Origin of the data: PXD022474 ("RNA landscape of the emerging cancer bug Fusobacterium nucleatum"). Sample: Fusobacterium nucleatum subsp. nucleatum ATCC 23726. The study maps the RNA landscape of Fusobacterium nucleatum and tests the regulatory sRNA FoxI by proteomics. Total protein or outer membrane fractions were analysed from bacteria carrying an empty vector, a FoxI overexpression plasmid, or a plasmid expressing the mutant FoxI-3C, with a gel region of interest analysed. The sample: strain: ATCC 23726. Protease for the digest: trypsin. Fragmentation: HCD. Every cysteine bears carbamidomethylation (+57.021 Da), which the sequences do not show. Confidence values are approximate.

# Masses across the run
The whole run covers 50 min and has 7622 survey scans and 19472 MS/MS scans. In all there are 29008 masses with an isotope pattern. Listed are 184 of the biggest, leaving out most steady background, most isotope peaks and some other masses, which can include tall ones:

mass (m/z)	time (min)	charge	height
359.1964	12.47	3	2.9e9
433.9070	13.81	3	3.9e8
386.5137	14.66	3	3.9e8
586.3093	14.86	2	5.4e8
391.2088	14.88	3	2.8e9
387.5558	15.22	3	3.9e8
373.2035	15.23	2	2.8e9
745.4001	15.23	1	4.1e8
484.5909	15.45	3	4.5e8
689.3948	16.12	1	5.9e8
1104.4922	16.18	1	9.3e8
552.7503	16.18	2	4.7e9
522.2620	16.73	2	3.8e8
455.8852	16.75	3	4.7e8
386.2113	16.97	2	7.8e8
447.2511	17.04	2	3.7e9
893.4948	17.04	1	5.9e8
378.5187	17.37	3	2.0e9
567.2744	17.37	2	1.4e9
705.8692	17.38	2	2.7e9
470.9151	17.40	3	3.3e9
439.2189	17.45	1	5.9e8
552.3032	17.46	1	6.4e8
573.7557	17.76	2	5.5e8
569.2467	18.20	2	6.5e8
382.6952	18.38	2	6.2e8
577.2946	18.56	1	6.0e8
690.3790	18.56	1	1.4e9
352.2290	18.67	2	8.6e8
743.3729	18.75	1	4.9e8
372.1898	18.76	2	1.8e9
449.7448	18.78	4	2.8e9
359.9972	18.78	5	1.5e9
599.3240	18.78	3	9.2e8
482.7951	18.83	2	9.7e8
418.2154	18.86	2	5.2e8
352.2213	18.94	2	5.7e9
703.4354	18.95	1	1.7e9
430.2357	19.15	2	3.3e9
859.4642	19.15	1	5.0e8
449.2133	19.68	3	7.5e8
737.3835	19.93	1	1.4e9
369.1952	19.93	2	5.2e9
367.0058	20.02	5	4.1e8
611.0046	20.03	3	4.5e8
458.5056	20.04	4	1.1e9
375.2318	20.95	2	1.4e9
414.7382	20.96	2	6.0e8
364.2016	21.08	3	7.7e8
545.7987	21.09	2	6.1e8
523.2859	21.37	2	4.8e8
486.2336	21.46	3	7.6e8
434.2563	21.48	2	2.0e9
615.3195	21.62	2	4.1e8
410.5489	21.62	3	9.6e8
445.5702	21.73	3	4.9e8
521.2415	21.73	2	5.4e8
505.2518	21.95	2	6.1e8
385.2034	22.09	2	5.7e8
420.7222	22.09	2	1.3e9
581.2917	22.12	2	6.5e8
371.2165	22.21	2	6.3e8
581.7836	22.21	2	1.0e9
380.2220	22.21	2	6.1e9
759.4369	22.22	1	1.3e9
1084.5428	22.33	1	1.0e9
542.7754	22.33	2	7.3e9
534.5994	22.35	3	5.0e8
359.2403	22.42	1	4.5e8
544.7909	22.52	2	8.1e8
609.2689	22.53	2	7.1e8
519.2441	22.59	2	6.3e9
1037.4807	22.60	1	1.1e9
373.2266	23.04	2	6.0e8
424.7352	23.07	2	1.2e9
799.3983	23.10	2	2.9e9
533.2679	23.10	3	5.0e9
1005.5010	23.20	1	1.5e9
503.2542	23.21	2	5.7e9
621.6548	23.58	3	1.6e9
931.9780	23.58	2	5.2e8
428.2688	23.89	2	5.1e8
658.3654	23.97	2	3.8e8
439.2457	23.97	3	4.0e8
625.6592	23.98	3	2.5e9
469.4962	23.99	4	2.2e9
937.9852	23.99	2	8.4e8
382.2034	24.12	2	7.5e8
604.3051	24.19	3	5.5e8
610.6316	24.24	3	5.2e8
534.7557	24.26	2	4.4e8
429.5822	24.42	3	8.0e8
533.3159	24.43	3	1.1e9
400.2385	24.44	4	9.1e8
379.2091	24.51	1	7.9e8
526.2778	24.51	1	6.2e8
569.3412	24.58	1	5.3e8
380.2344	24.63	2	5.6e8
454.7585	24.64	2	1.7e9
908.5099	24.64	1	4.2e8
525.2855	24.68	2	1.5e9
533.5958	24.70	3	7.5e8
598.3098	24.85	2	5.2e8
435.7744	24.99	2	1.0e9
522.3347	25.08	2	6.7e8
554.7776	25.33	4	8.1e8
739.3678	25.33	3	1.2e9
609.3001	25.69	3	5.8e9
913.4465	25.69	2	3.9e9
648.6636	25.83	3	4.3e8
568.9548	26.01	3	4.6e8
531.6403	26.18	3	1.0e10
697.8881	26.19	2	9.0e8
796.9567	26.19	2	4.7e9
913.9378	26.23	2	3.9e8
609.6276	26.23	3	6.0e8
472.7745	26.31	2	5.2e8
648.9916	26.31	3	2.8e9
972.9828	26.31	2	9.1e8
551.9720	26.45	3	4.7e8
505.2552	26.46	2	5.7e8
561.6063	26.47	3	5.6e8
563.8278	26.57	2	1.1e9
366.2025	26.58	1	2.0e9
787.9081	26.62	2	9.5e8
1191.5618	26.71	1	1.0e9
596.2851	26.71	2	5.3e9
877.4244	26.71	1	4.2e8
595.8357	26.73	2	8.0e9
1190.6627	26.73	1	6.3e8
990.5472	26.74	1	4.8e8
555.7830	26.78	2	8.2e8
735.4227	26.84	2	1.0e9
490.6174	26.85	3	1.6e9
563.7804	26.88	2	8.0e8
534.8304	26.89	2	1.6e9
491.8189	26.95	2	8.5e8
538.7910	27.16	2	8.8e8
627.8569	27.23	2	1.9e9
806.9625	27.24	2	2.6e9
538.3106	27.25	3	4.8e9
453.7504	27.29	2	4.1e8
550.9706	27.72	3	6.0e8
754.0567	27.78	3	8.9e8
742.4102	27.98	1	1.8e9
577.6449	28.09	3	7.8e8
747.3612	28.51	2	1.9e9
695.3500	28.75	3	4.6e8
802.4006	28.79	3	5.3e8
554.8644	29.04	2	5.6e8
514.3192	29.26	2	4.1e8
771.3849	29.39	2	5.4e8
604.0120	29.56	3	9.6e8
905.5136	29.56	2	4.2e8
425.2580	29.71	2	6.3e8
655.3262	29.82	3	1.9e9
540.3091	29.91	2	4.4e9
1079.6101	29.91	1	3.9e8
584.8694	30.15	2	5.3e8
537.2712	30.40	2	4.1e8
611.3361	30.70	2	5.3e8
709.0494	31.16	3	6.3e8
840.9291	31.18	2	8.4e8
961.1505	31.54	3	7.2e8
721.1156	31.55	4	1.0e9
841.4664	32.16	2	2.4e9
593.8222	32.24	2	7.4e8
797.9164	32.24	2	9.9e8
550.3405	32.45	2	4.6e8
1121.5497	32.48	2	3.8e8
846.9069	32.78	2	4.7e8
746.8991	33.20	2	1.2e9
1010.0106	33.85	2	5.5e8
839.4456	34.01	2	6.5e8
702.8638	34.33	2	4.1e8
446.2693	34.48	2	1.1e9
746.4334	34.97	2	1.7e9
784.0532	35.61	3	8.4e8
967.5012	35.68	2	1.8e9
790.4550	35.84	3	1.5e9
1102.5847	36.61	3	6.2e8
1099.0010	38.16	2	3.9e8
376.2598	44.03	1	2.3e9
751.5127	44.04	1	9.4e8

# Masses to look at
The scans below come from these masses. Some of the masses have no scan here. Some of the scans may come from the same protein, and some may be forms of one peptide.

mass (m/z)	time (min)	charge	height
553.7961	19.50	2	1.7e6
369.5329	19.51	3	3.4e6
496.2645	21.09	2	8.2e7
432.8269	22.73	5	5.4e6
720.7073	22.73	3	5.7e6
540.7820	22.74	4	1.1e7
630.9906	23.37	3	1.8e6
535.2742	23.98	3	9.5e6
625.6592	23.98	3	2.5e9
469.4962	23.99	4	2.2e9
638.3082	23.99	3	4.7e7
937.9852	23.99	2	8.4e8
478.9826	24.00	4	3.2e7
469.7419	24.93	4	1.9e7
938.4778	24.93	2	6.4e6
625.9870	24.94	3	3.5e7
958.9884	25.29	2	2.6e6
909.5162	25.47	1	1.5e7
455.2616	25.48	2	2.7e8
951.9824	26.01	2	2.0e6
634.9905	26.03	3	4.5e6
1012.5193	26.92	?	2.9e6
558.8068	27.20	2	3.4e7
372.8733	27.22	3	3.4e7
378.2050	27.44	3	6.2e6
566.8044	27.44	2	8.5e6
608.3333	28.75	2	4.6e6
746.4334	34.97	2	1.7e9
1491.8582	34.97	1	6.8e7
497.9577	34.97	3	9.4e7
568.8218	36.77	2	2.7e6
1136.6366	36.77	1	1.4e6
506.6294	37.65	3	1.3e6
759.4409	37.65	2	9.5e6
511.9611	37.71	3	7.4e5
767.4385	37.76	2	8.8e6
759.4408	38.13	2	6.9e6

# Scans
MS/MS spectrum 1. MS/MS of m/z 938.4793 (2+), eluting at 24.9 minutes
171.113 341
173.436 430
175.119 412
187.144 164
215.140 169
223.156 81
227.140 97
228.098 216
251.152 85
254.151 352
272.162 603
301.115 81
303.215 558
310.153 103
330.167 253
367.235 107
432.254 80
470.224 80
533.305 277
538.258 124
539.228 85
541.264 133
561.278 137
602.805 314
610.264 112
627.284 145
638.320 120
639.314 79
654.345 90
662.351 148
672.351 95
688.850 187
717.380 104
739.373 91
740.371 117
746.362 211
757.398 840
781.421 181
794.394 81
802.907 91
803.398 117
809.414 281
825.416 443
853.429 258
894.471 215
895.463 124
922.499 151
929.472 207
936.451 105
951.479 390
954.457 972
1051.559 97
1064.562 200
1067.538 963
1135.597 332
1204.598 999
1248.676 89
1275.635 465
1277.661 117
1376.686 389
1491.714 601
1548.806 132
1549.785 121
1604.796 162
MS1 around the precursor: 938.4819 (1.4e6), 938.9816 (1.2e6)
Identified fragments:
- b2, 171.113
- y1, 175.119
- internal-IT-CO, 187.144
- internal-IT, 215.140
- internal-HI-CO, 223.156
- internal-HI, 251.152
- b3-H2O, 254.151
- b3, 272.162
- y2, 303.215
- internal-TAH, 310.153
- internal-TIN[+0.9840], 330.167
- b4-H2O, 367.235
- y3, 432.254
- y4, 533.305
- y9++, 602.805
- y10++, 638.320
- b7-H2O, 654.345
- y5, 662.351
- b7, 672.351
- y11++, 688.850
- y12++, 746.362
- a8, 781.421
- y13-NH3++, 794.394
- y13++, 802.907
- b8, 809.414
- y6, 825.416
- y14++, 853.429
- b9, 922.499
- precursor-H2O++, 929.472
- y7-H2O, 936.451
- y7, 954.457
- b10, 1051.559
- y8, 1067.538
- y9, 1204.598
- y10, 1275.635
- y11, 1376.686
- y12, 1491.714
- y13, 1604.796
Best candidate: GITIN[+0.9840]TAHIEYETEKR (very strong, 99%)
Protein: Elongation factor Tu (tuf, Q8R603)

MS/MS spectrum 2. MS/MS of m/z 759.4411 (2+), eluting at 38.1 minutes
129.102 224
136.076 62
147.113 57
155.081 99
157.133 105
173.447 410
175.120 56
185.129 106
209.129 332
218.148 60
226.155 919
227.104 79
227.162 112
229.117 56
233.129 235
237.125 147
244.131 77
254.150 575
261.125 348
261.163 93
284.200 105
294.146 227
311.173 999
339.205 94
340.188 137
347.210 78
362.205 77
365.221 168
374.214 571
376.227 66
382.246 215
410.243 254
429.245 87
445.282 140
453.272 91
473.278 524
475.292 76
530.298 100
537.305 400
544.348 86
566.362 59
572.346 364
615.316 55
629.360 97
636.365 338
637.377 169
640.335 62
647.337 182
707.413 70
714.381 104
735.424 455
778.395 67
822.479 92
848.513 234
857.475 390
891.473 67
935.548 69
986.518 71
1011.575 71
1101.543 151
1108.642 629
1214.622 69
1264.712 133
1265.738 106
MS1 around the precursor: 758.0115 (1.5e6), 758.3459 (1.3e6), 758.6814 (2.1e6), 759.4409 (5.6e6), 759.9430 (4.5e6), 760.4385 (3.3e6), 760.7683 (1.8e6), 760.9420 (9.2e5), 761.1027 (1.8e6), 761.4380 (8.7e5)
Identified fragments:
- y1-H2O, 129.102
- Y immonium, 136.076
- y1, 147.113
- b1, 155.081
- a2, 226.155
- internal-PY-CO, 233.129
- b2-NH3, 237.125
- y2-NH3, 244.131
- b2, 254.150
- internal-PY, 261.125
- b3-NH3, 294.146
- b3, 311.173
- internal-VVY, 362.205
- a4, 382.246
- b4, 410.243
- internal-VPYI, 473.278
- internal-YIVV, 475.292
- y4, 537.305
- internal-PYIVV, 572.346
- y5, 636.365
- y7, 848.513
- y8, 1011.575
- y9, 1108.642
- y11, 1264.712
Best candidate: [+26.0157]-QVGVPYIVVYLNK (strong, 90%)
Protein: Elongation factor Tu (tuf, Q8R603)

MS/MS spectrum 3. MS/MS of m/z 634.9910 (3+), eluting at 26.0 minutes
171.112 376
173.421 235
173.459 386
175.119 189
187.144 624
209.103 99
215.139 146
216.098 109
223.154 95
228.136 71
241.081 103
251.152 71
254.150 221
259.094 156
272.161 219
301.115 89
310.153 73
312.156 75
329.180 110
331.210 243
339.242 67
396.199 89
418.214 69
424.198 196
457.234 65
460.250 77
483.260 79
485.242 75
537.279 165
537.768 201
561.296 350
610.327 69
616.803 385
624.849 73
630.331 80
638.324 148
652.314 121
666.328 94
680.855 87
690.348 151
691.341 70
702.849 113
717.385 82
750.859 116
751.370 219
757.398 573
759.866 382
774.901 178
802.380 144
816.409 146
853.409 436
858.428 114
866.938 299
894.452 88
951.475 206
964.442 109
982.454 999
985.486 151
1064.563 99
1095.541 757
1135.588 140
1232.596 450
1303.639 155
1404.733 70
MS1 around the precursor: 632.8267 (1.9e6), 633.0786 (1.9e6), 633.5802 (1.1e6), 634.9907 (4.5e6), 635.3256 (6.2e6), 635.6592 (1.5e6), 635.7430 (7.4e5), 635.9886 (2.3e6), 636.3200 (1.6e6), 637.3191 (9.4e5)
Against scan 1, the neutral mass is about 27.01 Da heavier. Recurring here: that scan's b2, b3 and y1. Shifted by that mass, divided by the ion's charge: that scan's y12++ to 759.866, y13++ to 816.409, y14++ to 866.938.
Identified fragments:
- b2, 171.112
- y1, 175.119
- internal-IT-CO, 187.144
- internal-AH, 209.103
- internal-IT, 215.139
- internal-NT, 216.098
- internal-HI-CO, 223.154
- internal-IN, 228.136
- internal-HI, 251.152
- b3-H2O, 254.150
- b3, 272.161
- internal-TAH, 310.153
- y2, 331.210
- b8-NH3++, 396.199
- internal-NTAH, 424.198
- y3, 460.250
- y4, 561.296
- y9++, 616.803
- y10++, 652.314
- y5, 690.348
- y11++, 702.849
- y12-H2O++, 750.859
- y12++, 759.866
- y13++, 816.409
- y6, 853.409
- y14-NH3++, 858.428
- y14++, 866.938
- y7-H2O, 964.442
- y7, 982.454
- y8, 1095.541
- y9, 1232.596
- y10, 1303.639
Best candidate: GITINTAHIEYETEK[+27.9949]R (strong, 90%)
Protein: Elongation factor Tu (tuf, Q8R603)

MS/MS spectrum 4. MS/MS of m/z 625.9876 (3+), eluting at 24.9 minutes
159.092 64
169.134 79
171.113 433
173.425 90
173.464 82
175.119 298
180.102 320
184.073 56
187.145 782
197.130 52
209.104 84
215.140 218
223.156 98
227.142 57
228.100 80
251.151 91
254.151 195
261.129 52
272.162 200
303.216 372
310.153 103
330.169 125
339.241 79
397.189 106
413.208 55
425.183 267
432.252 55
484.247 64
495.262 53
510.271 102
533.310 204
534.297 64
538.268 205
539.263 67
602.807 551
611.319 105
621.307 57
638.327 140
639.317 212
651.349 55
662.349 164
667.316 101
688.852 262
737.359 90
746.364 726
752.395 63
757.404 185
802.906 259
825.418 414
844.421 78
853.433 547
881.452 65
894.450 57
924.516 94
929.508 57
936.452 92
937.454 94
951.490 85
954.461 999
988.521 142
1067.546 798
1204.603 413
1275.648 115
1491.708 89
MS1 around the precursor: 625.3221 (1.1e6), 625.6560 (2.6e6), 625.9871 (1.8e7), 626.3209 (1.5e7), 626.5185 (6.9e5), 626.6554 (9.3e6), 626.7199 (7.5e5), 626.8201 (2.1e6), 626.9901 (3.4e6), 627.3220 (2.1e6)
Same neutral mass as scan 1, in a different charge state and at about the same time. Shared peaks include scan 1's y9++, y10, y10++, y11++, y12, y12++, y13++ and y14++.
Identified fragments:
- b2, 171.113
- y1, 175.119
- internal-IT-CO, 187.145
- internal-IT-H2O, 197.130
- internal-AH, 209.104
- internal-IT, 215.140
- internal-HI-CO, 223.156
- internal-HI, 251.151
- b3-H2O, 254.151
- b3, 272.162
- y2, 303.216
- internal-TAH, 310.153
- internal-TIN[+0.9840], 330.169
- y6++, 413.208
- internal-N[+0.9840]TAH, 425.183
- y4, 533.310
- y9++, 602.807
- y10++, 638.327
- y5, 662.349
- y11++, 688.852
- y12-H2O++, 737.359
- y12++, 746.364
- y13++, 802.906
- y6, 825.418
- y14-H2O++, 844.421
- y14++, 853.433
- y7-H2O, 936.452
- y7-H2O 13C, 937.454
- y7, 954.461
- y8, 1067.546
- y9, 1204.603
- y10, 1275.648
- y12, 1491.708
Best candidate: GITIN[+0.9840]TAHIEYETEKR (very strong, 99%)
Protein: Elongation factor Tu (tuf, Q8R603)

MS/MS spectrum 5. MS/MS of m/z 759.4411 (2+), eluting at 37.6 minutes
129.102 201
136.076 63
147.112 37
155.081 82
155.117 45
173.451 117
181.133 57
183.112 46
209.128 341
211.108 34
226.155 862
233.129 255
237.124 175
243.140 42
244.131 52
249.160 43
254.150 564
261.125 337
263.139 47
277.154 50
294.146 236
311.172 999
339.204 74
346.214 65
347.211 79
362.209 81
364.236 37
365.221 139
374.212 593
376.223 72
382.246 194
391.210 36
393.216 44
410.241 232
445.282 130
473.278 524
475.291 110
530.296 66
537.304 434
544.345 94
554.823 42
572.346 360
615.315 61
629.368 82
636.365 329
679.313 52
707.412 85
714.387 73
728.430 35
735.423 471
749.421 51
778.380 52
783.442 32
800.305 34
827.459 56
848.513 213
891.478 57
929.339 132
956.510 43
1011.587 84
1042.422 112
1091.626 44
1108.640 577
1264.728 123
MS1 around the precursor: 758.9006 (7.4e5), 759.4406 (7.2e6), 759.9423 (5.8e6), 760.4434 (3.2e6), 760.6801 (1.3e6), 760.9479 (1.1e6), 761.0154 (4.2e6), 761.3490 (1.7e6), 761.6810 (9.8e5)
The same precursor as scan 2. Shared peaks include that scan's b3, b4, y1, y4, y5, y8, y9 and y11.
Identified fragments:
- y1-H2O, 129.102
- Y immonium, 136.076
- y1, 147.112
- b1, 155.081
- a2, 226.155
- internal-PY-CO, 233.129
- b2-NH3, 237.124
- y2-NH3, 244.131
- internal-YI-CO, 249.160
- b2, 254.150
- internal-PY, 261.125
- internal-VY, 263.139
- internal-YI, 277.154
- b3-NH3, 294.146
- b3, 311.172
- internal-VVY, 362.209
- internal-YIV, 376.223
- a4, 382.246
- b4-NH3, 393.216
- b4, 410.241
- internal-VPYI, 473.278
- internal-YIVV, 475.291
- y4, 537.304
- y9++, 554.823
- internal-PYIVV, 572.346
- y5, 636.365
- b7, 783.442
- y8, 1011.587
- y9, 1108.640
- y11, 1264.728
Best candidate: [+26.0157]-QVGVPYIVVYLNK (strong, 85%)
Protein: Elongation factor Tu (tuf, Q8R603)

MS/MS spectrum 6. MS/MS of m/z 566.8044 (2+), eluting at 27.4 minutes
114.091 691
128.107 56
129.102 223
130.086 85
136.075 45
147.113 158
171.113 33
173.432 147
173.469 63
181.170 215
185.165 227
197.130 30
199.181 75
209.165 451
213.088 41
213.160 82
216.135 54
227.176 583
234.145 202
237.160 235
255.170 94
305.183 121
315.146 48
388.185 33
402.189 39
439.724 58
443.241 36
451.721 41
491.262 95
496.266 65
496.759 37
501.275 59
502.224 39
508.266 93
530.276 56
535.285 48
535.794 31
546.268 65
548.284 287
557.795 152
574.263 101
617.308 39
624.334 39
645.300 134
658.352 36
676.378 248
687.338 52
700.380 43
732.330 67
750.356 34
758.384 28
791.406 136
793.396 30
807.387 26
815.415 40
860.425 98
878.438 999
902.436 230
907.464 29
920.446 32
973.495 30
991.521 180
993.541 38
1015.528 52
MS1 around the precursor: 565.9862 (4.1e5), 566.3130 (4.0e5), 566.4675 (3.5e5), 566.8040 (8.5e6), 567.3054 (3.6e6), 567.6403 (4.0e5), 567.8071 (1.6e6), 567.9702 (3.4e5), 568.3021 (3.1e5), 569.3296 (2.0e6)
Identified fragments:
- a1, 114.091
- y1-H2O, 129.102
- y1-NH3, 130.086
- y1, 147.113
- y2-H2O, 216.135
- a2, 227.176
- y2, 234.145
- b2-H2O, 237.160
- b2, 255.170
- y3, 305.183
- internal-GWA, 315.146
- internal-SDKG, 388.185
- y8++, 439.724
- internal-KGWA, 443.241
- y4, 491.262
- y9++, 496.266
- y5-H2O, 530.276
- y5, 548.284
- precursor-H2O++, 557.795
- b6-H2O, 624.334
- y6, 676.378
- y7, 791.406
- y8-H2O, 860.425
- y8, 878.438
- y9, 991.521
Best candidate: [+42.0106]-VLSDKGWASK (strong, 90%)
Protein: Elongation factor Tu (tuf, Q8R603)

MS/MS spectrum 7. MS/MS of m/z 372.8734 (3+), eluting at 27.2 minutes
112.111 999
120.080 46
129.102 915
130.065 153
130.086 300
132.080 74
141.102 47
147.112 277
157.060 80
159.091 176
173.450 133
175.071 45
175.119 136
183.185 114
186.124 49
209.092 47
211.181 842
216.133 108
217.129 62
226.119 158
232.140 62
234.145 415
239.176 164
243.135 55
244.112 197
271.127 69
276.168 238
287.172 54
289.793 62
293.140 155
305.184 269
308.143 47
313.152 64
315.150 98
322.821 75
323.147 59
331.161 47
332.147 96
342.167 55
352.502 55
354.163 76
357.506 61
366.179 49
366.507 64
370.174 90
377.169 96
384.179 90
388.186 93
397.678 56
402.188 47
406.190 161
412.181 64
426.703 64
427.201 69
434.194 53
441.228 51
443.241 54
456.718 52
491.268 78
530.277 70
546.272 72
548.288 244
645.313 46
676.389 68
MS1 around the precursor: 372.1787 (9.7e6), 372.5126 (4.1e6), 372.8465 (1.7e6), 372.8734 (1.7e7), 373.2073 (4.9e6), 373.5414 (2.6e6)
Relative to scan 6, the neutral mass is about 16.00 Da lighter. Shared peaks include scan 6's y1, y2, y3, y4, y5 and y6. Shifted by that mass: scan 6's b2 to 239.176.
Identified fragments:
- y1-H2O, 129.102
- y1-NH3, 130.086
- y1, 147.112
- W immonium, 159.091
- a2, 211.181
- y2-H2O, 216.133
- y2, 234.145
- b2, 239.176
- b5-H2O++, 276.168
- y3-H2O, 287.172
- y3, 305.184
- internal-SDK-H2O, 313.152
- internal-SDK, 331.161
- internal-SDKG, 388.186
- b4, 441.228
- internal-KGWA, 443.241
- y4, 491.268
- y5-H2O, 530.277
- y5, 548.288
- y6, 676.389
Best candidate: [+26.0157]-VLSDKGWASK (strong, 85%)
Protein: Elongation factor Tu (tuf, Q8R603)

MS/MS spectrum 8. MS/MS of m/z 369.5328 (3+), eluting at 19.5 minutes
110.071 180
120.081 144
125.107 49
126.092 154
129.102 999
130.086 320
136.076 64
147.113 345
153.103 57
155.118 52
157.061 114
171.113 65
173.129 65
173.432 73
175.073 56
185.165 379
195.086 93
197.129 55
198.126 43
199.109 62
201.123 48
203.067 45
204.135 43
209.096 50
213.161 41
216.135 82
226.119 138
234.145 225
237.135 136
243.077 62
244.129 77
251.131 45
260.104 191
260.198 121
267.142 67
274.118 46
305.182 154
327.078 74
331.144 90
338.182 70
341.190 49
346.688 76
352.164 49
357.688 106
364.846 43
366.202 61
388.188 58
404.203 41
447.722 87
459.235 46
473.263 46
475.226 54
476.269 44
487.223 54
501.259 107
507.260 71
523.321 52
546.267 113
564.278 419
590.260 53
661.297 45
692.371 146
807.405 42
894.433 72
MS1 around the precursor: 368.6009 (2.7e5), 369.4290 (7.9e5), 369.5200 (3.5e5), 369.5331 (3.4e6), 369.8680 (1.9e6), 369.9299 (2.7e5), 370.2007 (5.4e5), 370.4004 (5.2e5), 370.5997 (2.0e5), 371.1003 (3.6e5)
Compared with scan 7, the neutral mass is about 10.02 Da lighter. The peaks in common include that scan's y1, y2 and y3.
Identified fragments:
- y1-H2O, 129.102
- y1-NH3, 130.086
- y1, 147.113
- a2, 185.165
- b2, 213.161
- y2-H2O, 216.135
- y2, 234.145
- y3, 305.182
- y6-NH3++, 338.182
- y6++, 346.688
- y7++, 404.203
- y8++, 447.722
- internal-KGW[+15.9949]A, 459.235
- y4, 507.260
- y5-H2O, 546.267
- y5, 564.278
- y6, 692.371
- y7, 807.405
- y8, 894.433
Best candidate: VLSDKGW[+15.9949]ASK (strong, 90%)
Protein: Elongation factor Tu (tuf, Q8R603)

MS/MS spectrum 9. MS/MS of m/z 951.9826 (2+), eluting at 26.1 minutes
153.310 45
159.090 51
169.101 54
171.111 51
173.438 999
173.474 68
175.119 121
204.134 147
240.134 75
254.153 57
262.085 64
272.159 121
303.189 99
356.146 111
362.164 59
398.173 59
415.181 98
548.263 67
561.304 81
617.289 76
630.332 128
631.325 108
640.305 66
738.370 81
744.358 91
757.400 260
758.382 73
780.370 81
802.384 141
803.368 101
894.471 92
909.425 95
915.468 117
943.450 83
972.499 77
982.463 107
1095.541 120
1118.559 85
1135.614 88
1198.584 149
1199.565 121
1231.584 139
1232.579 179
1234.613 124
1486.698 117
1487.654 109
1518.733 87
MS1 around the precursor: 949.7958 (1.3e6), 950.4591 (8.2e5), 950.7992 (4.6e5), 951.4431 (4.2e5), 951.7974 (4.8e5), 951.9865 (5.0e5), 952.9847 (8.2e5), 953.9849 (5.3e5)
Same neutral mass as scan 3, in a different charge state and at about the same time. Recurring here: that scan's b2, b3, y1, y4, y7, y8 and y9.
Identified fragments:
- b2, 171.111
- y1, 175.119
- b3-H2O, 254.153
- b3, 272.159
- y8++, 548.263
- y4, 561.304
- precursor-NH3++, 943.450
- y7, 982.463
- y8, 1095.541
- y9, 1232.579
- y12, 1518.733
Best candidate: GITINTAHIEYETEK[+27.9949]R (weak, 55%); alternatively GITINTAHIEYET[+27.9949]EKR (very weak, 35%)
Protein: Elongation factor Tu (tuf, Q8R603)

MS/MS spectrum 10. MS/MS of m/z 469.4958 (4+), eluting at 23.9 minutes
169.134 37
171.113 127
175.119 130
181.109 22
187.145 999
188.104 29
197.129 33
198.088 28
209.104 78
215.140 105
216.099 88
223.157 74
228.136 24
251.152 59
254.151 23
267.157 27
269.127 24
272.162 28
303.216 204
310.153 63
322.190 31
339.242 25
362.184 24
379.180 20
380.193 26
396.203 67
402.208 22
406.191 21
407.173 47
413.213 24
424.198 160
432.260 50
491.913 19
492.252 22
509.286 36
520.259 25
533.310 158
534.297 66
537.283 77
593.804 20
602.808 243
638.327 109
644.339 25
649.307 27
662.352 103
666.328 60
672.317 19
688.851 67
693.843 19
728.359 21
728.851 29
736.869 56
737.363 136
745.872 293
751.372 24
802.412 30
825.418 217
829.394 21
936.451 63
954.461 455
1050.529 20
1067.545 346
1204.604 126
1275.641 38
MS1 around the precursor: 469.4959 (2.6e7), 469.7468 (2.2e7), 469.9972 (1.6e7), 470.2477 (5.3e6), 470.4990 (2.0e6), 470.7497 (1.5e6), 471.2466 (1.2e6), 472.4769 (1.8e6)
Relative to scan 4, this peptide measures about 0.99 Da lighter. Shared peaks include scan 4's y6++, y7, y8, y9, y9++, y10, y10++ and y11++. Shifted by that mass, divided by the ion's charge: scan 4's y12++ to 745.872, y13++ to 802.412.
Identified fragments:
- b2, 171.113
- y1, 175.119
- internal-AH-CO, 181.109
- internal-IT-CO, 187.145
- internal-NT-CO, 188.104
- internal-IT-H2O, 197.129
- internal-NT-H2O, 198.088
- internal-AH, 209.104
- internal-IT, 215.140
- internal-NT, 216.099
- internal-HI-CO, 223.157
- internal-IN, 228.136
- internal-HI, 251.152
- b3-H2O, 254.151
- y4++, 267.157
- b3, 272.162
- y2, 303.216
- internal-TAH, 310.153
- internal-AHI, 322.190
- internal-HIE-H2O, 362.184
- internal-HIE, 380.193
- y9+++, 402.208
- y6++, 413.213
- internal-NTAH, 424.198
- y3, 432.260
- y4, 533.310
- y9-H2O++, 593.804
- y9++, 602.808
- y10++, 638.327
- y5-H2O, 644.339
- y5, 662.352
- y11++, 688.851
- y12-H2O++, 736.869
- y12-NH3++, 737.363
- y12++, 745.872
- y13++, 802.412
- y6, 825.418
- y7-H2O, 936.451
- y7, 954.461
- y8-NH3, 1050.529
- y8, 1067.545
- y9, 1204.604
- y10, 1275.641
Best candidate: GITINTAHIEYETEKR (very strong, 99%)
Protein: Elongation factor Tu (tuf, Q8R603)

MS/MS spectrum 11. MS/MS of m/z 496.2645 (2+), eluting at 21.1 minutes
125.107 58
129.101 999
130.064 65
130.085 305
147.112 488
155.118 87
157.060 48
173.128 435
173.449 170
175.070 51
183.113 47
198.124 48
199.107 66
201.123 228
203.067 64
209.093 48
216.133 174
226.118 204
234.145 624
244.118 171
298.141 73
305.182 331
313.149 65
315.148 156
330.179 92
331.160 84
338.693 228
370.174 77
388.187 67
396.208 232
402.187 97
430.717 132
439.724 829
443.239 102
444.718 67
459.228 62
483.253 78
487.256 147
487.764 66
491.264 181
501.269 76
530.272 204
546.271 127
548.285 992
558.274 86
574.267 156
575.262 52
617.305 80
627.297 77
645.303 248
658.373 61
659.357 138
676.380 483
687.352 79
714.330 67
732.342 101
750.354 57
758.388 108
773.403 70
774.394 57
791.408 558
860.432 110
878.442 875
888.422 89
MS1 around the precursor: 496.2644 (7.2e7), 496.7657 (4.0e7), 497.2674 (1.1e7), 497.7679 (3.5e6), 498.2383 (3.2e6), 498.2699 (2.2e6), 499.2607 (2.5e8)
Compared with scan 8, the neutral mass is about 115.06 Da lighter. Recurring here: that scan's y1, y2 and y3.
Identified fragments:
- y1-H2O, 129.101
- y1-NH3, 130.085
- y1, 147.112
- a2, 173.128
- internal-SD-CO, 175.070
- b2-H2O, 183.113
- b2, 201.123
- internal-SD, 203.067
- y2-H2O, 216.133
- y2, 234.145
- b3-H2O, 298.141
- y3, 305.182
- internal-GWA, 315.148
- y6-NH3++, 330.179
- internal-SDK, 331.160
- y6++, 338.693
- internal-SDKG, 388.187
- y7++, 396.208
- y8-H2O++, 430.717
- y8++, 439.724
- internal-KGWA, 443.239
- b5-H2O, 483.253
- precursor-H2O++, 487.256
- y4, 491.264
- b5, 501.269
- y5-H2O, 530.272
- y5, 548.285
- y6-H2O, 658.373
- y6-NH3, 659.357
- y6, 676.380
- b6, 687.352
- b7, 758.388
- y7-H2O, 773.403
- y7, 791.408
- y8-H2O, 860.432
- y8, 878.442
Best candidate: LSDKGWASK (very strong, 99%)
Protein: Elongation factor Tu (tuf, Q8R603)

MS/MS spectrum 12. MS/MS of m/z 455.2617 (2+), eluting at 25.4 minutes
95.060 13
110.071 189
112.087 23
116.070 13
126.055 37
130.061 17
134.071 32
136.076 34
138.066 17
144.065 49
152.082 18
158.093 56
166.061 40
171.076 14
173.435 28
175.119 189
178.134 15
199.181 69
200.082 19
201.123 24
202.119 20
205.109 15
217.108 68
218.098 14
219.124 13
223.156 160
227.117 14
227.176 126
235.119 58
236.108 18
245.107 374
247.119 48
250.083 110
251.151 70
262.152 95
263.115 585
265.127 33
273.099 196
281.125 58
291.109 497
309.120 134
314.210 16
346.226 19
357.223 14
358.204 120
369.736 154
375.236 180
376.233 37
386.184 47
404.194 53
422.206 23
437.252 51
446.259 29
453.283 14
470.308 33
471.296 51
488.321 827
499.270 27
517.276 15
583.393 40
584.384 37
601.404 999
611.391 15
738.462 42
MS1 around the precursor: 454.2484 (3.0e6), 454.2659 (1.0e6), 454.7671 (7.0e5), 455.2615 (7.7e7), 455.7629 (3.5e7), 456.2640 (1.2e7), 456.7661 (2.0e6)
Identified fragments:
- H immonium, 110.071
- R-NH3 immonium, 112.087
- a1, 144.065
- y1-NH3, 158.093
- y1, 175.119
- internal-IL-CO, 199.181
- internal-LS, 201.123
- internal-HI-CO, 223.156
- internal-IL, 227.176
- internal-HI, 251.151
- y2, 262.152
- a2, 281.125
- b2-H2O, 291.109
- b2, 309.120
- internal-LLS, 314.210
- y3-H2O, 357.223
- y6++, 369.736
- y3, 375.236
- b3-H2O, 404.194
- b3, 422.206
- precursor-H2O++, 446.259
- y4-H2O, 470.308
- y4-NH3, 471.296
- y4, 488.321
- b4-H2O, 517.276
- y5-H2O, 583.393
- y5-NH3, 584.384
- y5, 601.404
- y6, 738.462
Best candidate: [+42.0106]-EHILLSR (strong, 90%)
Protein: Elongation factor Tu (tuf, Q8R603)

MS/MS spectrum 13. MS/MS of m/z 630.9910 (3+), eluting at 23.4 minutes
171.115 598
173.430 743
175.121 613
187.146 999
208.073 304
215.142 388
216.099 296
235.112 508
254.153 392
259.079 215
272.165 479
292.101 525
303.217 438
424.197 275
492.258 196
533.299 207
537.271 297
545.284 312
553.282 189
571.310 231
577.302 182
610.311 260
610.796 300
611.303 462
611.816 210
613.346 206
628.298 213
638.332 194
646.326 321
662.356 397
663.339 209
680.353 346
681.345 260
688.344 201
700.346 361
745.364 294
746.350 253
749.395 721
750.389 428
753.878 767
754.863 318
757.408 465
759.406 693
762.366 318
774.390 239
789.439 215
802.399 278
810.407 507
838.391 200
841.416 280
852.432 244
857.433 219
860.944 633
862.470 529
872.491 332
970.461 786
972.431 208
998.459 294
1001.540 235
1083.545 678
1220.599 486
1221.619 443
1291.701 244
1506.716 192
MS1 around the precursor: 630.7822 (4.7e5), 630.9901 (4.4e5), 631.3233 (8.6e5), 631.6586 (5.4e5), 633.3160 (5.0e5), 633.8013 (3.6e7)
Identified fragments: none made
Best candidate: unknown

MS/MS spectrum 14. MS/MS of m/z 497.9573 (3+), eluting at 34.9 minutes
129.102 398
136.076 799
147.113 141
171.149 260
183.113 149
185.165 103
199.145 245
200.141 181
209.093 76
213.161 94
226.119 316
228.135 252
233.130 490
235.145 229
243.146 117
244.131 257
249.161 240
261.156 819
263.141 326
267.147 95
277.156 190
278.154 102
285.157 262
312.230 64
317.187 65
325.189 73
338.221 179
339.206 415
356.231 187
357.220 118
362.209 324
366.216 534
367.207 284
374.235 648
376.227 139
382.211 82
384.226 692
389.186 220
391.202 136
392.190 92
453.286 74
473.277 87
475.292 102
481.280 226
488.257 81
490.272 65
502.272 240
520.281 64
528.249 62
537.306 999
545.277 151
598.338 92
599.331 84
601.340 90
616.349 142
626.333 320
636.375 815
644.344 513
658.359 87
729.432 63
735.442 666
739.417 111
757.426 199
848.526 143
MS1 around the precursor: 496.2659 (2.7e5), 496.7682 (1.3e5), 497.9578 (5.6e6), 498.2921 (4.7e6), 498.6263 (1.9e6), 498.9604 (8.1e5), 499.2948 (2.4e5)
Compared with scan 2, the neutral mass is about 26.02 Da lighter. Recurring here: scan 2's y1, y4, y5 and y7. Shifted by that mass: scan 2's b2 to 228.135, b3 to 285.157, b4 to 384.226.
Identified fragments:
- y1-H2O, 129.102
- Y immonium, 136.076
- y1, 147.113
- internal-VV-CO, 171.149
- internal-IV-CO, 185.165
- internal-VV, 199.145
- a2, 200.141
- internal-IV, 213.161
- b2, 228.135
- internal-VY-CO, 235.145
- y2-H2O, 243.146
- y2-NH3, 244.131
- internal-YI-CO, 249.161
- y2, 261.156
- internal-VY, 263.141
- b3-H2O, 267.147
- internal-YI, 277.156
- b3, 285.157
- internal-IVV, 312.230
- y3-H2O, 356.231
- y3-NH3, 357.220
- internal-VVY, 362.209
- b4-H2O, 366.216
- internal-YIV, 376.227
- b4, 384.226
- a5, 453.286
- internal-VPYI, 473.277
- internal-YIVV, 475.292
- b5, 481.280
- y4-NH3, 520.281
- y4, 537.306
- a6, 616.349
- b6-H2O, 626.333
- y5, 636.375
- b6, 644.344
- a7, 729.432
- y6, 735.442
- b7-H2O, 739.417
- b7, 757.426
- y7, 848.526
Best candidate: QVGVPYIVVYLNK (very strong, 99%)
Protein: Elongation factor Tu (tuf, Q8R603)

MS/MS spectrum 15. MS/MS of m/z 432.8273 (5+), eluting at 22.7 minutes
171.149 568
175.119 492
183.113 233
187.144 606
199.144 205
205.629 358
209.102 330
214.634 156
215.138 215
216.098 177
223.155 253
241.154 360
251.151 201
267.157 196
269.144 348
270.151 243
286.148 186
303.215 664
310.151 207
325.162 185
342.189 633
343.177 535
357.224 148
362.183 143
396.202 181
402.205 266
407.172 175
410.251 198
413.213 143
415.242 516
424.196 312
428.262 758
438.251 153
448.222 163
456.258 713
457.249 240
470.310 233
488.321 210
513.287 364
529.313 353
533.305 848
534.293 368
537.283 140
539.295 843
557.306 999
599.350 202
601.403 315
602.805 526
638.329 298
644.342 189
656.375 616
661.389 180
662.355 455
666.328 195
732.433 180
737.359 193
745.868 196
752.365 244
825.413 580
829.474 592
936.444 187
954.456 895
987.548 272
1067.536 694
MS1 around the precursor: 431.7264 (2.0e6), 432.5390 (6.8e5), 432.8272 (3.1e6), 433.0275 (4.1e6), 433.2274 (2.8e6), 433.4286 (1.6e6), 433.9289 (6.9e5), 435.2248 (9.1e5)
Compared with scan 10, this peptide measures about 285.15 Da heavier. Shared peaks include scan 10's y6, y6++, y7, y8, y9++, y9+++, y10++ and y12++. Moved by the same mass: scan 10's b2 to 456.258 (b4 here), b3 to 557.306 (b5 here).
Identified fragments:
- y1, 175.119
- internal-IT-CO, 187.144
- internal-AH, 209.102
- internal-IT, 215.138
- internal-NT, 216.098
- internal-HI-CO, 223.155
- internal-HI, 251.151
- y4++, 267.157
- b5-H2O++, 270.151
- b2, 286.148
- y2, 303.215
- internal-TAH, 310.151
- b3-H2O, 325.162
- b3, 343.177
- y9+++, 402.205
- y6++, 413.213
- internal-NTAH, 424.196
- a4, 428.262
- b4-H2O, 438.251
- b4, 456.258
- a5, 529.313
- y4, 533.305
- b5-H2O, 539.295
- b5, 557.306
- y9++, 602.805
- y10++, 638.329
- y5-H2O, 644.342
- y5, 662.355
- y12-NH3++, 737.359
- y12++, 745.868
- y6, 825.413
- y7-H2O, 936.444
- y7, 954.456
- y8, 1067.536
Best candidate: ERGITINTAHIEYETEKR (very strong, 99%)
Protein: Elongation factor Tu (tuf, Q8R603)

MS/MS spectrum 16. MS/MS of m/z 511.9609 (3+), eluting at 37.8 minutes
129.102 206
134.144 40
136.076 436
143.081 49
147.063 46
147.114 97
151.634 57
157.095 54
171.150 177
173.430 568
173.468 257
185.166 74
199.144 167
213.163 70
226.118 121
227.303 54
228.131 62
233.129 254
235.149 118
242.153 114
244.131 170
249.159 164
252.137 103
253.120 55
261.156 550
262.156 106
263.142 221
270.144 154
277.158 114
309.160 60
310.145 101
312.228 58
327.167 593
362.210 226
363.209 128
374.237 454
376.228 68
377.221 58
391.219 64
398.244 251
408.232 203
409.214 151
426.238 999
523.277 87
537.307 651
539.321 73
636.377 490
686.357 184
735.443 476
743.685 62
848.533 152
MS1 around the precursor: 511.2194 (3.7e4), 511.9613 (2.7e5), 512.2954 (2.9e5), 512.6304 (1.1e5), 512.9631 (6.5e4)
Against scan 14, this peptide measures about 42.01 Da heavier. The peaks in common include scan 14's y1, y2, y4, y5, y6 and y7. Shifted by that mass: that scan's b2 to 270.144, b3 to 327.167, b4 to 426.238, b6 to 686.357.
Identified fragments:
- y1-H2O, 129.102
- Y immonium, 136.076
- a1, 143.081
- y1, 147.114
- internal-VV-CO, 171.150
- internal-VV, 199.144
- a2, 242.153
- y2-NH3, 244.131
- internal-YI-CO, 249.159
- b2-H2O, 252.137
- b2-NH3, 253.120
- y2, 261.156
- internal-VY, 263.142
- b2, 270.144
- internal-YI, 277.158
- b3-H2O, 309.160
- b3-NH3, 310.145
- internal-IVV, 312.228
- b3, 327.167
- internal-VVY, 362.210
- y3, 374.237
- internal-YIV, 376.228
- a4, 398.244
- b4-H2O, 408.232
- b4-NH3, 409.214
- b4, 426.238
- y4, 537.307
- y5, 636.377
- b6, 686.357
- y6, 735.443
- y7, 848.533
Best candidate: [+42.0106]-QVGVPYIVVYLNK (moderate, 75%)
Protein: Elongation factor Tu (tuf, Q8R603), if the peptide is right

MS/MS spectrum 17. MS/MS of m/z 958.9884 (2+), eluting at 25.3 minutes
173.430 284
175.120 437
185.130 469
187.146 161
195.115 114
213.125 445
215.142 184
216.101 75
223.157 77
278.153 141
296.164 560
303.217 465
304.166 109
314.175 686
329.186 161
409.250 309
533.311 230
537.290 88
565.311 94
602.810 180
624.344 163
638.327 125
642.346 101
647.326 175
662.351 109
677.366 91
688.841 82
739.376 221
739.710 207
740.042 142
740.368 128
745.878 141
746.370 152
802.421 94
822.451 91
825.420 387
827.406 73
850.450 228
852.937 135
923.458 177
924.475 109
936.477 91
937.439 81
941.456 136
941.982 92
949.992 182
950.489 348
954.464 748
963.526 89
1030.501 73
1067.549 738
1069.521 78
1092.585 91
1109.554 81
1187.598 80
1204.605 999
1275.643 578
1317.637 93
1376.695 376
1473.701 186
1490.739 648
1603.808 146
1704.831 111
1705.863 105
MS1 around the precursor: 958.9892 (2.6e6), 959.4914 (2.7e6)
Relative to scan 10, the neutral mass is about 42.01 Da heavier. The peaks in common include scan 10's y8, y9, y9++, y10, y10++, y11++, y12++ and y13++. Shifted by that mass: scan 10's b2 to 213.125, b3 to 314.175.
Identified fragments:
- y1, 175.120
- a2, 185.130
- internal-IT-CO, 187.146
- b2-H2O, 195.115
- b2, 213.125
- internal-IT, 215.142
- internal-NT, 216.101
- b3-H2O, 296.164
- y2, 303.217
- b3, 314.175
- internal-TIN, 329.186
- b4-H2O, 409.250
- y4, 533.311
- y9++, 602.810
- b6-H2O, 624.344
- y10++, 638.327
- b6, 642.346
- y5, 662.351
- y11++, 688.841
- y12++, 745.878
- y13++, 802.421
- a8, 822.451
- y6, 825.420
- b8, 850.450
- y14++, 852.937
- y7-NH3, 937.439
- precursor-H2O++, 949.992
- precursor-NH3++, 950.489
- y7, 954.464
- b9, 963.526
- y8, 1067.549
- b10, 1092.585
- y9-NH3, 1187.598
- y9, 1204.605
- y10, 1275.643
- y11, 1376.695
- y12-NH3, 1473.701
- y12, 1490.739
- y13, 1603.808
Best candidate: [+42.0106]-GITINTAHIEYETEKR (strong, 85%)
Protein: Elongation factor Tu (tuf, Q8R603)

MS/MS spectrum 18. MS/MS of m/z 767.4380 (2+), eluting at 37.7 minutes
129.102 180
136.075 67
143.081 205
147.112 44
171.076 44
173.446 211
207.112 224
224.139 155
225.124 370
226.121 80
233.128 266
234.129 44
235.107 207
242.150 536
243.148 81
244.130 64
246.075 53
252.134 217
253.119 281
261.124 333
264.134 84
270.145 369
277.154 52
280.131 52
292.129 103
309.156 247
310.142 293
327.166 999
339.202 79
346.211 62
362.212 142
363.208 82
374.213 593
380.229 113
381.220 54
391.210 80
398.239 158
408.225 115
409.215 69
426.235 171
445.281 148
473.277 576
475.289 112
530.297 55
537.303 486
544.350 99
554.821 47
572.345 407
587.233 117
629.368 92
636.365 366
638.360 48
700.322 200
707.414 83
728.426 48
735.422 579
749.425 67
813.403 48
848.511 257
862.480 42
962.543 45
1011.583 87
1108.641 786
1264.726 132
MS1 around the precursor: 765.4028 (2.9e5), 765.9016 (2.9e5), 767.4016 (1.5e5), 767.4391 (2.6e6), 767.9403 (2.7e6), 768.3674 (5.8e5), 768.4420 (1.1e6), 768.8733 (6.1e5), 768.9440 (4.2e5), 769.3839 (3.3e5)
Identified fragments:
- y1-H2O, 129.102
- Y immonium, 136.075
- a1, 143.081
- y1, 147.112
- b1, 171.076
- internal-PY-CO, 233.128
- a2, 242.150
- y2-NH3, 244.130
- b2-H2O, 252.134
- b2-NH3, 253.119
- internal-PY, 261.124
- b2, 270.145
- internal-YI, 277.154
- b3-H2O, 309.156
- b3-NH3, 310.142
- b3, 327.166
- a4, 398.239
- b4-H2O, 408.225
- b4-NH3, 409.215
- b4, 426.235
- internal-VPYI, 473.277
- internal-YIVV, 475.289
- y4, 537.303
- y9++, 554.821
- internal-PYIVV, 572.345
- y5, 636.365
- y7, 848.511
- y8, 1011.583
- y9, 1108.641
- y11, 1264.726
Best candidate: [+42.0106]-QVGVPYIVVYLNK (very weak, 35%)
Protein: Elongation factor Tu (tuf, Q8R603), if the peptide is right

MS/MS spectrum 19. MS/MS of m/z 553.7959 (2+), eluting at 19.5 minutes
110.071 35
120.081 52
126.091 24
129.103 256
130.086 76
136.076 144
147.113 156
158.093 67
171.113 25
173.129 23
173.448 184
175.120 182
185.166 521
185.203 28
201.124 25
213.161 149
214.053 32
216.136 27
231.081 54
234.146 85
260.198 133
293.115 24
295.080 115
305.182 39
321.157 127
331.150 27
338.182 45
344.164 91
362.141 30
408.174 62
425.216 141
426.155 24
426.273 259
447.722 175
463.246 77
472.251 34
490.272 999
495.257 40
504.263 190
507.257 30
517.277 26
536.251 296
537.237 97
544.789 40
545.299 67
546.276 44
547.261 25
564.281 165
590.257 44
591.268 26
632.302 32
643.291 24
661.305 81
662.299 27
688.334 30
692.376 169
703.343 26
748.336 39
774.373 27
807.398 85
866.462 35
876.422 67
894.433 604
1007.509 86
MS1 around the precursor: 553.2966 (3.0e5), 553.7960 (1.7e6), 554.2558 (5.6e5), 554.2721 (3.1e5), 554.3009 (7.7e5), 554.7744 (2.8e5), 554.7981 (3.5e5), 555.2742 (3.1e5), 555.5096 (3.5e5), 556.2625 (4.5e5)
The same neutral mass as scan 8, in a different charge state and at about the same time. Shared peaks include scan 8's y2, y3, y4, y5, y6, y7, y8 and y8++.
Identified fragments:
- y1-H2O, 129.103
- y1-NH3, 130.086
- y1, 147.113
- internal-LS-CO, 173.129
- a2, 185.166
- internal-LS, 201.124
- b2, 213.161
- y2-H2O, 216.136
- y2, 234.146
- y3, 305.182
- y6-NH3++, 338.182
- y8++, 447.722
- y9-H2O++, 495.257
- y9++, 504.263
- y4, 507.257
- precursor-H2O++, 544.789
- y5-H2O, 546.276
- y5, 564.281
- y6, 692.376
- y7, 807.398
- y8-H2O, 876.422
- y8, 894.433
- y9, 1007.509
Best candidate: VLSDKGW[+15.9949]ASK (strong, 90%)
Protein: Elongation factor Tu (tuf, Q8R603)

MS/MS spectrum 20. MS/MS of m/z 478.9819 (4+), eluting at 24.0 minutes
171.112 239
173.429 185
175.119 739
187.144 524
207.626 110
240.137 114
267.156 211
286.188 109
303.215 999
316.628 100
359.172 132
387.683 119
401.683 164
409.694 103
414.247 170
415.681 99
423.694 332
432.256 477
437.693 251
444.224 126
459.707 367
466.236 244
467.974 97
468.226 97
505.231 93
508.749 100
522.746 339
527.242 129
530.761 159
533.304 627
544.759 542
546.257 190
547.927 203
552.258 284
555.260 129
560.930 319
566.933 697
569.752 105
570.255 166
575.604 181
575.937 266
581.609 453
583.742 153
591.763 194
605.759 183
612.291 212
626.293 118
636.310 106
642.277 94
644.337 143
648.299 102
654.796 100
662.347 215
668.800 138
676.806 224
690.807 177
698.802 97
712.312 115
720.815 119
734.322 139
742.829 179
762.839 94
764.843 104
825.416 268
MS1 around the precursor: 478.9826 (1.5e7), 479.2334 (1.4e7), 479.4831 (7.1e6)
Compared with scan 10, this peptide measures about 37.94 Da heavier. Shared peaks include that scan's b2, y1, y2, y3, y4, y4++, y5 and y6. Moved by the same mass, divided by the ion's charge: that scan's y12++ to 764.843.
Identified fragments:
- b2, 171.112
- y1, 175.119
- y3-H2O++, 207.626
- y4++, 267.156
- y2-NH3, 286.188
- y2, 303.215
- y3-H2O, 414.247
- y3, 432.256
- y4, 533.304
- b10++, 544.759
- y13+++, 547.927
- y14+++, 581.609
- b11++, 626.293
- y5-H2O, 644.337
- y10-H2O++, 648.299
- y5, 662.347
- b12++, 690.807
- y11-H2O++, 698.802
- y12++, 764.843
- y6, 825.416
Best candidate: GITINTAHIEYETEKR and a calcium ion in place of two protons (+37.947 Da), position not fixed by the fragments (strong, 90%)
Protein: Elongation factor Tu (tuf, Q8R603)

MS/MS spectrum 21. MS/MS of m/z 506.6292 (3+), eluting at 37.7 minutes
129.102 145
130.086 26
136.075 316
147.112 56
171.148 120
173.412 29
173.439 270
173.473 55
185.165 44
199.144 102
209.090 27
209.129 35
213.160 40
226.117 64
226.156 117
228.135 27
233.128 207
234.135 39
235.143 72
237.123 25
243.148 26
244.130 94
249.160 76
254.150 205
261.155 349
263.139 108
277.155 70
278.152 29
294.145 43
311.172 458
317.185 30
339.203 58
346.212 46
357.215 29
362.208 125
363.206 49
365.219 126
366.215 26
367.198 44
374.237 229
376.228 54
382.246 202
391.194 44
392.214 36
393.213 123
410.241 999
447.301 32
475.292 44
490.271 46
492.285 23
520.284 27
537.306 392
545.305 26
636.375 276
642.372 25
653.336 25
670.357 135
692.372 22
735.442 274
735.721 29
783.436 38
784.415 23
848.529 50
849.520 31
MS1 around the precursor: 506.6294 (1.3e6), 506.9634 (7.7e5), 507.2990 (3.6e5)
The same neutral mass as scan 2, at another charge and at about the same time. The peaks in common include scan 2's b2, b3, b4, y1, y4, y5 and y7.
Identified fragments:
- y1-H2O, 129.102
- y1-NH3, 130.086
- Y immonium, 136.075
- y1, 147.112
- internal-VV-CO, 171.148
- internal-IV-CO, 185.165
- internal-VV, 199.144
- internal-IV, 213.160
- a2, 226.156
- internal-LN, 228.135
- internal-VY-CO, 235.143
- b2-NH3, 237.123
- y2-NH3, 244.130
- internal-YI-CO, 249.160
- b2, 254.150
- y2, 261.155
- internal-VY, 263.139
- internal-YI, 277.155
- b3-NH3, 294.145
- b3, 311.172
- y3-NH3, 357.215
- internal-VVY, 362.208
- y3, 374.237
- a4, 382.246
- b4-NH3, 393.213
- b4, 410.241
- internal-YIVV, 475.292
- b5-NH3, 490.271
- y4-NH3, 520.284
- y4, 537.306
- y5, 636.375
- b6-NH3, 653.336
- b6, 670.357
- y6, 735.442
- b7, 783.436
- y7, 848.529
Best candidate: [+26.0157]-QVGVPYIVVYLNK (strong, 90%)
Protein: Elongation factor Tu (tuf, Q8R603)

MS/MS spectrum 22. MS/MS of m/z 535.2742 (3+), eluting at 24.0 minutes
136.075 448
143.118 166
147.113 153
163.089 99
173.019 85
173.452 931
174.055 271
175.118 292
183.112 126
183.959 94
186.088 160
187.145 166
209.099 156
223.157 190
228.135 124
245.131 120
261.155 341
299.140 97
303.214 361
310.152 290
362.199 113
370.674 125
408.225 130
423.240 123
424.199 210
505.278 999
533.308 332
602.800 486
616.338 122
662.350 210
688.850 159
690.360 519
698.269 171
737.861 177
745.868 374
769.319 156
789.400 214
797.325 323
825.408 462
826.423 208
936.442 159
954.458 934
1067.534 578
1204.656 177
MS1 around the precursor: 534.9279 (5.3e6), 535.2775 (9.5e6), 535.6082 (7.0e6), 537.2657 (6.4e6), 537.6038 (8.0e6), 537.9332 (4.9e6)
Against scan 10, this peptide measures about 271.15 Da lighter. The peaks in common include that scan's y4, y5, y6, y7, y8, y9++, y11++ and y12++.
Identified fragments:
- Y immonium, 136.075
- y1, 175.118
- b2, 228.135
- y2, 303.214
- internal-TAH, 310.152
- internal-NTAH, 424.199
- y4, 533.308
- y9++, 602.800
- y5, 662.350
- y11++, 688.850
- y12++, 745.868
- y6, 825.408
- y7-H2O, 936.442
- y7, 954.458
- y8, 1067.534
Best candidate: INTAHIEYETEKR (very strong, 99%)
Protein: Elongation factor Tu (tuf, Q8R603)

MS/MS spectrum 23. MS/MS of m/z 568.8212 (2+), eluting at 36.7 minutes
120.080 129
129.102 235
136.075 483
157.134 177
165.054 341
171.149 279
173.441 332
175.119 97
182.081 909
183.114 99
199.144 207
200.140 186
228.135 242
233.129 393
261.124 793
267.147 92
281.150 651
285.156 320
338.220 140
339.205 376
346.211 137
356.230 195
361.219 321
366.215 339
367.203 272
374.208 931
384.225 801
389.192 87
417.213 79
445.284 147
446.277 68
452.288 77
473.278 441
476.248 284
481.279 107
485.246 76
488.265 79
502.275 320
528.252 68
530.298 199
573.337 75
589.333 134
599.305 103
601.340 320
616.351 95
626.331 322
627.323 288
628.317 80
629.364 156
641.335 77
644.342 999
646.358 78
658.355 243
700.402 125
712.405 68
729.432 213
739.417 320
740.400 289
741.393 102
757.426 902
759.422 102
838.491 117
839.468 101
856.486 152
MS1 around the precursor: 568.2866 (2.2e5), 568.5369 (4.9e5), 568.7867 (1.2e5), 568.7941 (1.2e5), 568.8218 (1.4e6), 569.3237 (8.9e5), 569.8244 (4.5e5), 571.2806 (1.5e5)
Relative to scan 14, this peptide measures about 355.22 Da lighter. Shared peaks include that scan's b2, b3, b4, b5, b6 and b7. Shifted by that mass: scan 14's y4 to 182.081 (y1 here), y5 to 281.150 (y2 here).
Identified fragments:
- Y immonium, 136.075
- internal-VV-CO, 171.149
- y1, 182.081
- internal-VV, 199.144
- a2, 200.140
- b2, 228.135
- internal-PY-CO, 233.129
- internal-PY, 261.124
- b3-H2O, 267.147
- y2, 281.150
- b3, 285.156
- a4, 356.230
- b4-H2O, 366.215
- internal-PYI, 374.208
- b4, 384.225
- internal-GVPY, 417.213
- internal-VPYI, 473.278
- b5, 481.279
- a6, 616.351
- b6-H2O, 626.331
- b6, 644.342
- a7, 729.432
- b7-H2O, 739.417
- b7-NH3, 740.400
- b7, 757.426
- b8-H2O, 838.491
- b8-NH3, 839.468
- b8, 856.486
Best candidate: QVGVPYIVVY (very strong, 99%)
Protein: Elongation factor Tu (tuf, Q8R603)

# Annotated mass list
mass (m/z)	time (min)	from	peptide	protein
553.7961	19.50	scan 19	VLSDKGW[+15.9949]ASK	tuf
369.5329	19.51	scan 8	VLSDKGW[+15.9949]ASK	tuf
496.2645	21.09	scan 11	LSDKGWASK	tuf
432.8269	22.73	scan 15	ERGITINTAHIEYETEKR	tuf
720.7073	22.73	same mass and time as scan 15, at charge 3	ERGITINTAHIEYETEKR	tuf
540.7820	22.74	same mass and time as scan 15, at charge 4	ERGITINTAHIEYETEKR	tuf
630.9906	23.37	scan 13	unknown	-
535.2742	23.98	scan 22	INTAHIEYETEKR	tuf
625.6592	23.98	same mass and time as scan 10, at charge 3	GITINTAHIEYETEKR	tuf
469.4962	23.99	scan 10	GITINTAHIEYETEKR	tuf
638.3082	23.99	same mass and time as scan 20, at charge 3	GITINTAHIEYETEKR, carrying a calcium ion in place of two protons (+37.947 Da) at an undetermined site	tuf
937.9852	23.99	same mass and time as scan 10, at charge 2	GITINTAHIEYETEKR	tuf
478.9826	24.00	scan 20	GITINTAHIEYETEKR, carrying a calcium ion in place of two protons (+37.947 Da) at an undetermined site	tuf
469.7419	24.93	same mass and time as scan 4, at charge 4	GITIN[+0.9840]TAHIEYETEKR	tuf
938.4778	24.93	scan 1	GITIN[+0.9840]TAHIEYETEKR	tuf
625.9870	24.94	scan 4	GITIN[+0.9840]TAHIEYETEKR	tuf
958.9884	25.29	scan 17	[+42.0106]-GITINTAHIEYETEKR	tuf
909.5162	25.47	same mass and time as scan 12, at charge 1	[+42.0106]-EHILLSR	tuf
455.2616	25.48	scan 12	[+42.0106]-EHILLSR	tuf
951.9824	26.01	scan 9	GITINTAHIEYETEK[+27.9949]R (site uncertain)	tuf
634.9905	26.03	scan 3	GITINTAHIEYETEK[+27.9949]R	tuf
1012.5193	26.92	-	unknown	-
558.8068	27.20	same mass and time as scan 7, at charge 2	[+26.0157]-VLSDKGWASK	tuf
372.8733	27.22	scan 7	[+26.0157]-VLSDKGWASK	tuf
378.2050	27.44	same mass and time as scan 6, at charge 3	[+42.0106]-VLSDKGWASK	tuf
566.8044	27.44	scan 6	[+42.0106]-VLSDKGWASK	tuf
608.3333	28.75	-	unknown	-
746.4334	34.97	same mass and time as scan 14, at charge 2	QVGVPYIVVYLNK	tuf
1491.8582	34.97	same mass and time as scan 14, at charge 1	QVGVPYIVVYLNK	tuf
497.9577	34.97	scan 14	QVGVPYIVVYLNK	tuf
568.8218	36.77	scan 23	QVGVPYIVVY	tuf
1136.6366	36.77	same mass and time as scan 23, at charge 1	QVGVPYIVVY	tuf
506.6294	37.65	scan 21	[+26.0157]-QVGVPYIVVYLNK	tuf
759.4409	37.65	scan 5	[+26.0157]-QVGVPYIVVYLNK	tuf
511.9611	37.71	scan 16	[+42.0106]-QVGVPYIVVYLNK (uncertain)	tuf, if the peptide is right
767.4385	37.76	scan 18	[+42.0106]-QVGVPYIVVYLNK (only a guess)	tuf, if the peptide is right
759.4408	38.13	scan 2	[+26.0157]-QVGVPYIVVYLNK	tuf

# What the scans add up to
- Scans 1, 2, 3, 4, 5, 6, 7, 8, 9, 10, 11, 12, 14, 15, 17, 19, 20, 21, 22 and 23: 8 peptides of Elongation factor Tu (tuf, Q8R603). These scans cover residues 35-44, 58-75 and 118-137 of its 394 residues. Scans 16 and 18 may belong here too.